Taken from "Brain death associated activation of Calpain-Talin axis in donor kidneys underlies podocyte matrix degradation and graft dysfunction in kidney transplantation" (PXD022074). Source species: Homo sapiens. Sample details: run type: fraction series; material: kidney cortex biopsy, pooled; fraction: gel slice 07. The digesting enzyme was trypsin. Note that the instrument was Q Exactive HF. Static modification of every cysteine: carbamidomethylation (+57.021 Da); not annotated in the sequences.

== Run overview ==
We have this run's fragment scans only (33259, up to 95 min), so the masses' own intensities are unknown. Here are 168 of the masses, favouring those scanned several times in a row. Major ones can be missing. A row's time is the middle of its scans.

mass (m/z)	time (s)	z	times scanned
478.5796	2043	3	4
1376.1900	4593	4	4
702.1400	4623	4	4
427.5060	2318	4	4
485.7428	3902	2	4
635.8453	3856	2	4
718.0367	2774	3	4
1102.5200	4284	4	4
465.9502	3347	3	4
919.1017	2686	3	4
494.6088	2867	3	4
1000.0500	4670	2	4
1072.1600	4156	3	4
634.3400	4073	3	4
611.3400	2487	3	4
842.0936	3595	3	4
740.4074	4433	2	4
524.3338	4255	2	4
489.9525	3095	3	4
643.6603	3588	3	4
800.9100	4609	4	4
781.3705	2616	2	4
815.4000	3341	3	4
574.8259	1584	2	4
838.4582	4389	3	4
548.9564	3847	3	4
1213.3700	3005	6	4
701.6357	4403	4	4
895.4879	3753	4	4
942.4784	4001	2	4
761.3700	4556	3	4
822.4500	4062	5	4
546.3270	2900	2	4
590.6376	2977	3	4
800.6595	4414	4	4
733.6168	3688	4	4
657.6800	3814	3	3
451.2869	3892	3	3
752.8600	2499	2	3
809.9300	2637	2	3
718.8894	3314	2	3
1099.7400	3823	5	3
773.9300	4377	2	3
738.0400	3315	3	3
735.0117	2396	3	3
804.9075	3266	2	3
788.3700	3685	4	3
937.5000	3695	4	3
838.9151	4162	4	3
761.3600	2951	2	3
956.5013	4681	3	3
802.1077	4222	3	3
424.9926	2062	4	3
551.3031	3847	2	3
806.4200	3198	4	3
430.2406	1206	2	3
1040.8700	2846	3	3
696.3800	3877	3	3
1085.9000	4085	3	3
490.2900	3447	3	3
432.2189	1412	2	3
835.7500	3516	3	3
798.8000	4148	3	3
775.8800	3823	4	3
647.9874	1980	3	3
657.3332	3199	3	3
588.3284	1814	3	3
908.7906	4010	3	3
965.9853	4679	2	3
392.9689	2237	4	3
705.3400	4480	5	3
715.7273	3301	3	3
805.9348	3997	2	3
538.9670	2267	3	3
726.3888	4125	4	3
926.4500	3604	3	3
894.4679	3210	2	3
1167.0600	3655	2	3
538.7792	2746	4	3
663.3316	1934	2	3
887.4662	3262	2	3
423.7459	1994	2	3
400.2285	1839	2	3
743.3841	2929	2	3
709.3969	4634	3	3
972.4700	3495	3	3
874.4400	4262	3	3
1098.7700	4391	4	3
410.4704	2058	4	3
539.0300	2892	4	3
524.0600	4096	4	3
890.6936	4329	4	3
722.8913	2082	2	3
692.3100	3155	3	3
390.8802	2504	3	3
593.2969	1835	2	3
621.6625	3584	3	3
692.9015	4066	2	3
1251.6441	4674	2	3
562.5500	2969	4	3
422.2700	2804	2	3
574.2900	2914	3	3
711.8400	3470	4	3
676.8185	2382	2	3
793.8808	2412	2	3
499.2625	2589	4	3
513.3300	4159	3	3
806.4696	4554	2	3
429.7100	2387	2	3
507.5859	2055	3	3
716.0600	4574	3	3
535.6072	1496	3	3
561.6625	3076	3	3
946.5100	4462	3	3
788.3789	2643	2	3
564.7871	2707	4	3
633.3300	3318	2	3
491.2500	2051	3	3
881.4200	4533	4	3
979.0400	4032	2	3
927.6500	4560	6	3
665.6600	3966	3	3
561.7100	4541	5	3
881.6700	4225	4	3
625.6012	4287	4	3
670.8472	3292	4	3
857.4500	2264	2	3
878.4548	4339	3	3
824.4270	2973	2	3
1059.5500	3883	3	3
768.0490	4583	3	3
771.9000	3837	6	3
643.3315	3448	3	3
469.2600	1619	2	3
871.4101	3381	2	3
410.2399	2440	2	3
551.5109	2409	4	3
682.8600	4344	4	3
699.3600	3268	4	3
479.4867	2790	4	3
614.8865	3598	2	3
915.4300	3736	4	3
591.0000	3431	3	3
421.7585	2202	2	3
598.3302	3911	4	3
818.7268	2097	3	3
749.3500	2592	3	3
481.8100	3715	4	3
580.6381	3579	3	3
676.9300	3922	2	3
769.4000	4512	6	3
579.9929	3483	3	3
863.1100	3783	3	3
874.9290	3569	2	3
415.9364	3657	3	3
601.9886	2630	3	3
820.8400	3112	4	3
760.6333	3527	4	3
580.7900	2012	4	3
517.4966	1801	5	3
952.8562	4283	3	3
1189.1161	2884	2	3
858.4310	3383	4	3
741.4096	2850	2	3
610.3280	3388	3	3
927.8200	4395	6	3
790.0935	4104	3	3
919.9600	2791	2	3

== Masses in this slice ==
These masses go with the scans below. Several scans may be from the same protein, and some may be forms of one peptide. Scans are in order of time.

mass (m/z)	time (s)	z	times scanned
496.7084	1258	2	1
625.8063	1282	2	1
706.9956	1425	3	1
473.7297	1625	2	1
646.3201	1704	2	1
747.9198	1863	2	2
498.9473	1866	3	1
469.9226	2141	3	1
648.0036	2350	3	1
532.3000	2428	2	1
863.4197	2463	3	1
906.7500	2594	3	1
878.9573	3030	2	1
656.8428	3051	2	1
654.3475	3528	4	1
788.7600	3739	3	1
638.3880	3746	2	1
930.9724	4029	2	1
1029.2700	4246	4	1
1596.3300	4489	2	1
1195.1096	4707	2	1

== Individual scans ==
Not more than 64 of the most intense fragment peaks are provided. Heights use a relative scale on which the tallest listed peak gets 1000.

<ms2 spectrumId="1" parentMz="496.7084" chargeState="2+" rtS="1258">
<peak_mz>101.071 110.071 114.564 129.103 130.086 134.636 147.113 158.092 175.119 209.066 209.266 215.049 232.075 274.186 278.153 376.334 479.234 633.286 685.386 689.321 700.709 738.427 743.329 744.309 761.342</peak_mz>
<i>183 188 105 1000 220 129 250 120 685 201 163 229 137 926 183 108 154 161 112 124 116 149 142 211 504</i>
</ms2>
Peak assignments:
  101.071 immonium Q
  158.092 y1-NH3
  175.119 y1
  232.075 b2
  274.186 y2
  633.286 y5
  743.329 y6-H2O
  744.309 y6-NH3
  761.342 y6
Ranked matches:
* ACQEDDVR (99%)
Protein: Integrator complex subunit 3 (INTS3, Q68E01)

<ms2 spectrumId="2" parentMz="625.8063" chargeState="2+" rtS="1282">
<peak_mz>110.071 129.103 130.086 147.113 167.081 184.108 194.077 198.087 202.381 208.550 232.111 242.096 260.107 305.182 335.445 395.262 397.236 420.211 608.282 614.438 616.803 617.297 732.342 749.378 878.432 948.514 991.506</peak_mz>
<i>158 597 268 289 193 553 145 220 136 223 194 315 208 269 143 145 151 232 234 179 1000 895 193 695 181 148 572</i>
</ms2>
Peak assignments:
  129.103 y1-H2O
  130.086 y1-NH3
  147.113 y1
  232.111 a2
  242.096 b2-H2O
  260.107 b2
  305.182 y3
  420.211 y4
  616.803 p-H2O^2
  617.297 p-NH3^2
  749.378 y7
  878.432 y8
  991.506 y9
Ranked matches:
* QMLESNKDSAK (99%)
Protein: AP-3 complex subunit beta-1 (AP3B1, O00203)

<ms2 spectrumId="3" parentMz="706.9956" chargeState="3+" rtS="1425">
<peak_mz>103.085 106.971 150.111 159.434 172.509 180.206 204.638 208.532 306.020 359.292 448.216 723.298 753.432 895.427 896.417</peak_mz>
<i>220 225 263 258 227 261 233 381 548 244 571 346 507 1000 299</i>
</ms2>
Peak assignments:
  448.216 y8^2
  723.298 b6
  895.427 y8
Ranked matches:
* VHENENIGTTEPGEHQEAK (60%)
Protein: SPARC-like protein 1 (SPARCL1, Q14515), if the peptide is right

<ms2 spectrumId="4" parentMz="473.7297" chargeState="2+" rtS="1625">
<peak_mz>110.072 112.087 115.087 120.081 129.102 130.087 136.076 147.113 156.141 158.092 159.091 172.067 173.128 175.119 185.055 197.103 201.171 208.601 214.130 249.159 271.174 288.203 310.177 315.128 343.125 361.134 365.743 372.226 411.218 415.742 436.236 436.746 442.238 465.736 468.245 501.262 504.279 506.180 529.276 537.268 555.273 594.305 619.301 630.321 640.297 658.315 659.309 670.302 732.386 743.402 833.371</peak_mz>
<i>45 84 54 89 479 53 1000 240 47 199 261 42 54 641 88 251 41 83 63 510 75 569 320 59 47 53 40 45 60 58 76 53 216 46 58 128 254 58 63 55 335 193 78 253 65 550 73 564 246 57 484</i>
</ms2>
Peak assignments:
  129.102 y1-H2O
  130.087 y1-NH3
  136.076 immonium Y
  147.113 y1
  249.159 a2
  310.177 y2
  361.134 int(DSGT)
  411.218 y3
  468.245 y4
  537.268 y5-H2O
  555.273 y5
  670.302 y6
  833.371 y7
Ranked matches:
* IYDSGTYK (99%)
Protein: Platelet endothelial cell adhesion molecule (PECAM1, P16284)
Probable second peptide in the scan: GRLDSELR (2+, m/z 473.26): y1 175.119, b2 214.130, y2 288.203, b4 442.238, y4 504.279, b5 529.276, y5 619.301, b6 658.315, y6 732.386

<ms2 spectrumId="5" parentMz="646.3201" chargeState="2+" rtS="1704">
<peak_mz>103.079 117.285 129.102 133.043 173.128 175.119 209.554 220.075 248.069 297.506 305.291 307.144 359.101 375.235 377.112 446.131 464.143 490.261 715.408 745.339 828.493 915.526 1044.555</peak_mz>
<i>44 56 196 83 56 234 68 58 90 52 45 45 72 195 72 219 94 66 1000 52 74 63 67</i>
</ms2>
Peak assignments:
  133.043 a1
  175.119 y1
  220.075 a2
  248.069 b2
  359.101 b3-H2O
  375.235 y3
  377.112 b3
  446.131 b4-H2O
  464.143 b4
  490.261 y4
  715.408 y6
  828.493 y7
  915.526 y8
Ranked matches:
* CSESIPKDSLR (99%)
Protein: Poly [ADP-ribose] polymerase 1 (PARP1, P09874)

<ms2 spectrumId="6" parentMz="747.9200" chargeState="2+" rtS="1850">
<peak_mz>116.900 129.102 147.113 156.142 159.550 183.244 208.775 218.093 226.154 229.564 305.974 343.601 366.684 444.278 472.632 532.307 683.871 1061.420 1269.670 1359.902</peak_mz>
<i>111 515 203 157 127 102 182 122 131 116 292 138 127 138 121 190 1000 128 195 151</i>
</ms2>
Peak assignments:
  129.102 y1-H2O
  147.113 y1
  226.154 b2
  532.307 y5
  683.871 y13^2
  1269.670 y12
Ranked matches:
* KPPLLNNADSVQAK (90%)
Protein: Poly [ADP-ribose] polymerase 1 (PARP1, P09874)

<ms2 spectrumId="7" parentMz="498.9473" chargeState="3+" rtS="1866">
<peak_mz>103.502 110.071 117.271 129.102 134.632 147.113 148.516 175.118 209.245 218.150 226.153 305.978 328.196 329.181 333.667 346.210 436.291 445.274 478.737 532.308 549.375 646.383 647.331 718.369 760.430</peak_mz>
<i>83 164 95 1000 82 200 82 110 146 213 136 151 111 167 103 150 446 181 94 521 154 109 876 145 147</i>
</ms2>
The same neutral mass as scan 6, at another charge and at about the same time. The peaks in common include scan 6's b2, y1 and y5.
Peak assignments:
  129.102 y1-H2O
  147.113 y1
  218.150 y2
  226.153 b2
  328.196 y3-H2O
  329.181 y3-NH3
  346.210 y3
  436.291 b4
  445.274 y4
  532.308 y5
  549.375 b5
  646.383 b6-NH3
  647.331 y6
  718.369 y7
  760.430 b7-NH3
Ranked matches:
* KPPLLNNADSVQAK (99%)
Protein: Poly [ADP-ribose] polymerase 1 (PARP1, P09874)

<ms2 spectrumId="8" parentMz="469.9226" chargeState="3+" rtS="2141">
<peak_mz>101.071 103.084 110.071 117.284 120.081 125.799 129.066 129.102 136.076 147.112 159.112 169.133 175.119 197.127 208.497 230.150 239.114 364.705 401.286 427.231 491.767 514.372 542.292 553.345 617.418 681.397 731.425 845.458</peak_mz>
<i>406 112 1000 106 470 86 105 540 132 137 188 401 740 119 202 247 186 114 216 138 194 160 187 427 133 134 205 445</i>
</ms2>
Peak assignments:
  101.071 a2
  110.071 immonium H
  129.066 b2
  169.133 int(PV-CO)
  175.119 y1
  197.127 int(PV)
  239.114 int(TH)
  401.286 y3
  491.767 y8^2
  514.372 y4
  542.292 y9^2
  731.425 y6
Ranked matches:
* GAPVTHNGCLLLR (99%)
Protein: Ras-interacting protein 1 (RASIP1, Q5U651)

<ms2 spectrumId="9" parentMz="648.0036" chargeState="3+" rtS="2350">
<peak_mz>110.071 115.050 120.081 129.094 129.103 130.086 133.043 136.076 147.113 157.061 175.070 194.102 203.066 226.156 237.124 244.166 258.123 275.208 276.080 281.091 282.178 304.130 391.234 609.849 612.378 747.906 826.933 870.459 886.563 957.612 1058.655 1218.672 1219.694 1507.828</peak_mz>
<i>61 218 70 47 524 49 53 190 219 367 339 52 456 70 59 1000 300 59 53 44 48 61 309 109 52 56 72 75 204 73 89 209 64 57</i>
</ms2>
Peak assignments:
  129.103 y1-H2O
  130.086 y1-NH3
  133.043 immonium C(cam)
  136.076 immonium Y
  147.113 y1
  175.070 a2
  203.066 b2
  275.208 y2
  609.849 y11^2
  870.459 y16^2
  886.563 y8
  957.612 y9
  1058.655 y10
  1218.672 y11
Ranked matches:
* SDSGTYICTAGIDKVVKK (90%)
Protein: Platelet endothelial cell adhesion molecule (PECAM1, P16284)

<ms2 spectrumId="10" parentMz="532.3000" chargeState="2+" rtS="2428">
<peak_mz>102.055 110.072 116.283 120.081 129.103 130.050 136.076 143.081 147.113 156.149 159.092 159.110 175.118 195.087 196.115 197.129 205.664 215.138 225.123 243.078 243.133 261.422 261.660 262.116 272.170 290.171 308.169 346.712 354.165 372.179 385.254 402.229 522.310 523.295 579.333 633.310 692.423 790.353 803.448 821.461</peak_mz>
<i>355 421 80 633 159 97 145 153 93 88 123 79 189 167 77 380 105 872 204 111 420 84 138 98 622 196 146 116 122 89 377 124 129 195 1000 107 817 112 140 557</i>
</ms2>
Peak assignments:
  102.055 a1
  110.072 immonium H
  175.118 y1
  195.087 int(GH)
  215.138 a2
  225.123 b2-H2O
  243.133 b2
  261.660 y4^2
  272.170 y2
  290.171 y5^2
  308.169 int(LGH)
  346.712 y6^2
  354.165 b3-H2O
  372.179 b3
  385.254 y3
  402.229 y7-H2O^2
  522.310 y4
  523.295 p-H2O^2
  579.333 y5
  692.423 y6
  803.448 y7-H2O
  821.461 y7
Ranked matches:
* ELELGHLPR (99%)
Protein: Ras-interacting protein 1 (RASIP1, Q5U651)

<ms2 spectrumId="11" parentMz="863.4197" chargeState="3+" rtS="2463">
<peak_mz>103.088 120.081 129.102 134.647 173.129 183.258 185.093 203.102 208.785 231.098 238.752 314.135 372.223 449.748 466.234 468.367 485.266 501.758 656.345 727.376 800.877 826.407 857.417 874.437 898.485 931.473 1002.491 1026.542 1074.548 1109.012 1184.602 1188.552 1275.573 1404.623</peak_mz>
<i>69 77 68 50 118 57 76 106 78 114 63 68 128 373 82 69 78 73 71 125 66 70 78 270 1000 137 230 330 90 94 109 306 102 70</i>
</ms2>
Peak assignments:
  120.081 immonium F
  129.102 y1-H2O
  185.093 int(PS)
  372.223 y3
  449.748 y7^2
  466.234 b8^2
  485.266 y8^2
  501.758 b9^2
  656.345 b5
  727.376 b6
  857.417 p-H2O^3
  874.437 b7
  898.485 y7
  931.473 b8
  1002.491 b9
  1026.542 y9
  1109.012 b21^2
  1184.602 y11
  1188.552 b11
  1275.573 b12
  1404.623 b13
Ranked matches:
* RLEQEAFGAADSEGTGAPSWRPQK (99%)
Protein: Ras-interacting protein 1 (RASIP1, Q5U651)

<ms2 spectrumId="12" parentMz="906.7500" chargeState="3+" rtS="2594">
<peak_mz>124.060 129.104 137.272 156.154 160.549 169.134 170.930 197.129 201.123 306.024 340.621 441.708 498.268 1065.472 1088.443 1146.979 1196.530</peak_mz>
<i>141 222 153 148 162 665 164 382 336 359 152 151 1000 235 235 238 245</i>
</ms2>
Peak assignments:
  169.134 int(VP-CO)
  197.129 int(VP)
  201.123 a2
  498.268 y4
  1065.472 y18^2
  1088.443 y9
  1146.979 y19^2
  1196.530 y20^2
Ranked matches:
* EVPVYTDSEPRQEVPMCSDPEPR as its M+1 isotope (60%)
Protein: Constitutive coactivator of peroxisome proliferator-activated receptor gamma (FAM120B, Q96EK7), if the peptide is right

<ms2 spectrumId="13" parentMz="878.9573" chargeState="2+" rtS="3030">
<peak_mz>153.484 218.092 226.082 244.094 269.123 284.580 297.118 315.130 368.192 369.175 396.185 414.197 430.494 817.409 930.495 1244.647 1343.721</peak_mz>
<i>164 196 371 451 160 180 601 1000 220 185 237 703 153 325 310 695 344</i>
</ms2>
Peak assignments:
  226.082 b2-H2O
  244.094 b2
  297.118 b3-H2O
  315.130 b3
  396.185 b4-H2O
  414.197 b4
  817.409 y7
  930.495 y8
  1244.647 y11
  1343.721 y12
Ranked matches:
* ENAVVTNVLAEQDLNK (90%)
Protein: Solute carrier organic anion transporter family member 4C1 (SLCO4C1, Q6ZQN7)

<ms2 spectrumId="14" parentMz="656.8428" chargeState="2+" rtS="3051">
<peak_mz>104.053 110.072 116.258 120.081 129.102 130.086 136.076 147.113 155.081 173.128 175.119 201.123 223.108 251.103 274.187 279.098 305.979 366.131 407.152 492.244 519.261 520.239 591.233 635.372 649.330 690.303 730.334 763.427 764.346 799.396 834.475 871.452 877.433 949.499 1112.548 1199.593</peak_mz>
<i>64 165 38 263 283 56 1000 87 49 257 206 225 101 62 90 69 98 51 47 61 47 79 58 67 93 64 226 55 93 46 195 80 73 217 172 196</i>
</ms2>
Peak assignments:
  120.081 immonium F
  129.102 y1-H2O
  130.086 y1-NH3
  136.076 immonium Y
  147.113 y1
  173.128 a2
  201.123 b2
  223.108 int(SY-CO)
  251.103 int(SY)
  279.098 int(YD)
  366.131 int(SYD)
  635.372 y5
  763.427 y6
  834.475 y7
  949.499 y8
  1112.548 y9
  1199.593 y10
Ranked matches:
* ISYDAQFEVIK (99%)
Protein: Platelet endothelial cell adhesion molecule (PECAM1, P16284)

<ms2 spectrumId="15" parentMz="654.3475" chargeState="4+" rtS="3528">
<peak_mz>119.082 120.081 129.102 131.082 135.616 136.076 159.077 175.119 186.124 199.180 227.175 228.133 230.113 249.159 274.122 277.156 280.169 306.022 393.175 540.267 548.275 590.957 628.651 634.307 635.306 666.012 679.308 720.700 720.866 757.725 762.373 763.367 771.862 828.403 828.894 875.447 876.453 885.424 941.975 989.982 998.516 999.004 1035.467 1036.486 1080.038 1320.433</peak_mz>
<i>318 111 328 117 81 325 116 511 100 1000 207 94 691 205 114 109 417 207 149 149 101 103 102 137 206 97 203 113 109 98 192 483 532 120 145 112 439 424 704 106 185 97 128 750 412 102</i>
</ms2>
Peak assignments:
  136.076 immonium Y
  175.119 y1
  186.124 int(GK)
  199.180 a2
  227.175 b2
  228.133 int(LN)
  230.113 int(TQ)
  249.159 int(YI-CO)
  277.156 int(YI)
  280.169 y4^2
  393.175 int(TQY)
  540.267 y8^2
  666.012 y16^3
  679.308 y10^2
  763.367 y12-NH3^2
  771.862 y12^2
  828.403 y13^2
  885.424 y14^2
  941.975 y15^2
  998.516 y16^2
  1080.038 y17^2
Ranked matches:
* LLTQYILNLGKYDQNYDIRDR (99%)
Protein: AP-3 complex subunit beta-1 (AP3B1, O00203)

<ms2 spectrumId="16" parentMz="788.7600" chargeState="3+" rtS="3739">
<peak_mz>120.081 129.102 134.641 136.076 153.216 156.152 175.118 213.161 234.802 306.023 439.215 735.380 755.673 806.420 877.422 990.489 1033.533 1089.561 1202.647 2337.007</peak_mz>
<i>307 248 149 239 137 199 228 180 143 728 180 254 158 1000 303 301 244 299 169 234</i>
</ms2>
Peak assignments:
  136.076 immonium Y
  175.118 y1
  213.161 int(IV)
  439.215 b7^2
  735.380 y6
  806.420 y7
  877.422 b7
  990.489 b8
  1033.533 y9
  1089.561 b9
  1202.647 b10
Ranked matches:
* SNREVQYIVLQNIATMSIQR as its M+1 isotope (90%)
Protein: AP-3 complex subunit beta-1 (AP3B1, O00203)

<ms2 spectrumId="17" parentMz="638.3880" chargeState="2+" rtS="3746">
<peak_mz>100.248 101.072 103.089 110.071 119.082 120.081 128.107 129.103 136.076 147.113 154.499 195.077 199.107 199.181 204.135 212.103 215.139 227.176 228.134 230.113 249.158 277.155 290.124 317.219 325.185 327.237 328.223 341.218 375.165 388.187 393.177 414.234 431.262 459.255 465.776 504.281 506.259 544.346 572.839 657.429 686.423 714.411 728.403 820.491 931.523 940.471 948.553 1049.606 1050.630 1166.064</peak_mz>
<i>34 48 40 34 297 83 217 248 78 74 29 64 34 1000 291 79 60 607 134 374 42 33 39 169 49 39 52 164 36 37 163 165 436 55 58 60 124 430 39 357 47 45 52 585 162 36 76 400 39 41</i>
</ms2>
Peak assignments:
  101.072 immonium Q
  129.103 y1-H2O
  136.076 immonium Y
  147.113 y1
  199.181 a2
  204.135 y2
  212.103 int(TQ-H2O)
  215.139 int(LT)
  227.176 b2
  228.134 int(LN)
  230.113 int(TQ)
  249.158 int(YI-CO)
  277.155 int(YI)
  317.219 y3
  328.223 b3
  341.218 int(ILN)
  375.165 int(TQY-H2O)
  393.177 int(TQY)
  414.234 y4-NH3
  431.262 y4
  504.281 int(YILN)
  506.259 int(LTQY)
  544.346 y5
  572.839 y10-H2O^2
  657.429 y6
  820.491 y7
  931.523 y8-NH3
  948.553 y8
  1049.606 y9
Ranked matches:
* LLTQYILNLGK (99%)
Protein: AP-3 complex subunit beta-1 (AP3B1, O00203)

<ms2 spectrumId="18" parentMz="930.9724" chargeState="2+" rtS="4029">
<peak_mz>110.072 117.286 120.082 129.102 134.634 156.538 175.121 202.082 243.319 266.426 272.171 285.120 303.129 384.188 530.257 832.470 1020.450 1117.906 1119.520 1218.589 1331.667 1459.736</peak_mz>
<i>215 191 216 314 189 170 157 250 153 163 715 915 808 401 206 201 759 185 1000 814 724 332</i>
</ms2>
Peak assignments:
  175.121 y1
  202.082 b2
  272.171 y2
  285.120 b3-H2O
  303.129 b3
  384.188 b4-H2O
  530.257 b5
  1020.450 y8
  1119.520 y9
  1218.589 y10
  1331.667 y11
  1459.736 y12
Ranked matches:
* SNTVQIVVCEMLSQPR (99%)
Protein: Platelet endothelial cell adhesion molecule (PECAM1, P16284)

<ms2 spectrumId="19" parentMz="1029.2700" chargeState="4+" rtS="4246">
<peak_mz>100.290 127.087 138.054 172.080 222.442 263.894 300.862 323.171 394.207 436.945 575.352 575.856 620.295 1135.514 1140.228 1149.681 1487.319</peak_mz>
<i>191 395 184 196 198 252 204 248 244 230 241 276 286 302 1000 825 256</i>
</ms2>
Peak assignments:
  127.087 a2
  323.171 b4
  394.207 b5
  575.352 y11^2
  575.856 y11^2 13C
  1140.228 y32^3
  1149.681 y11
Ranked matches:
* GPPAAWDPPPAEREAVDTGDIFESFSSHPPLILPLGSSR as its M+1 isotope (60%)
Protein: Ras-interacting protein 1 (RASIP1, Q5U651), if the peptide is right

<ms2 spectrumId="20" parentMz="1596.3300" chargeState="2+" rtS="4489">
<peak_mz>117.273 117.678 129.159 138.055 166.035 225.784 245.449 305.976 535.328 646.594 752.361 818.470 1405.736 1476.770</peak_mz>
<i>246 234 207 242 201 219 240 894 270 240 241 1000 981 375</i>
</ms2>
Peak assignments:
  535.328 y4
  818.470 y7
  1405.736 y12
  1476.770 y13
Ranked matches:
* EQGVLTGMNETSAVIIAAPQNFTPSVIFQK as its M+1 isotope (50%)
* EQGVLTGMN[Deamidated]ETSAVIIAAPQNFTPSVIFQK (5%)
Protein: AP-3 complex subunit beta-1 (AP3B1, O00203), if the peptide is right

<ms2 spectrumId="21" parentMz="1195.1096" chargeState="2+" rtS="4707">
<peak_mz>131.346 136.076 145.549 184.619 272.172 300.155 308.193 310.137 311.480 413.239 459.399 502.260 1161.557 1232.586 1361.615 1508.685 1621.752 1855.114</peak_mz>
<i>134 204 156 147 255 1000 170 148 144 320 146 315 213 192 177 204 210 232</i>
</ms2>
Peak assignments:
  300.155 b3
  413.239 b4
  502.260 y4
  1161.557 y9
  1232.586 y10
  1361.615 y11
  1508.685 y12
Ranked matches:
* DIALVQQLFEALCKEEPETR (90%)
Protein: Proteasome adapter and scaffold protein ECM29 (ECPAS, Q5VYK3)

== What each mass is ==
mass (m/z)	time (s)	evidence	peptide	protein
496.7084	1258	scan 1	ACQEDDVR	INTS3
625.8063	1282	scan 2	QMLESNKDSAK	AP3B1
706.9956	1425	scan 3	VHENENIGTTEPGEHQEAK (uncertain)	SPARCL1, if the peptide is right
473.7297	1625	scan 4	IYDSGTYK	PECAM1
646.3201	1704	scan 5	CSESIPKDSLR	PARP1
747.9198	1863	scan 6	KPPLLNNADSVQAK	PARP1
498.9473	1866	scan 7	KPPLLNNADSVQAK	PARP1
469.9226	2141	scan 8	GAPVTHNGCLLLR	RASIP1
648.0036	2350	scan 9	SDSGTYICTAGIDKVVKK	PECAM1
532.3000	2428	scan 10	ELELGHLPR	RASIP1
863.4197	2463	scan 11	RLEQEAFGAADSEGTGAPSWRPQK	RASIP1
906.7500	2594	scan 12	EVPVYTDSEPRQEVPMCSDPEPR as its M+1 isotope (uncertain)	FAM120B, if the peptide is right
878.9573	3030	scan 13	ENAVVTNVLAEQDLNK	SLCO4C1
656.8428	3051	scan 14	ISYDAQFEVIK	PECAM1
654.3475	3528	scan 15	LLTQYILNLGKYDQNYDIRDR	AP3B1
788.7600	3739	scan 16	SNREVQYIVLQNIATMSIQR as its M+1 isotope	AP3B1
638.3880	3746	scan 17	LLTQYILNLGK	AP3B1
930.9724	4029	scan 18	SNTVQIVVCEMLSQPR	PECAM1
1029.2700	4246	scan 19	GPPAAWDPPPAEREAVDTGDIFESFSSHPPLILPLGSSR as its M+1 isotope (uncertain)	RASIP1, if the peptide is right
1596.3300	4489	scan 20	EQGVLTGMNETSAVIIAAPQNFTPSVIFQK as its M+1 isotope (uncertain)	AP3B1, if the peptide is right
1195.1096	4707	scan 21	DIALVQQLFEALCKEEPETR	ECPAS

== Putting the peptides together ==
- Scans 2, 15, 16 and 17: 4 peptides of AP-3 complex subunit beta-1 (AP3B1, O00203). These scans cover residues 49-59, 345-364 and 553-573 of its 1094 residues. Scan 20 may belong here too.
- Scans 4, 9, 14 and 18: 4 peptides of Platelet endothelial cell adhesion molecule (PECAM1, P16284). These scans cover residues 101-108 and 379-423 of its 738 residues.
- Scans 5, 6 and 7: 2 peptides of Poly [ADP-ribose] polymerase 1 (PARP1, P09874). These scans cover residues 24-34 and 748-761 of its 1014 residues.
- Scans 8, 10 and 11: 3 peptides of Ras-interacting protein 1 (RASIP1, Q5U651). These scans cover residues 262-285, 455-467 and 589-597 of its 963 residues. Scan 19 may belong here too.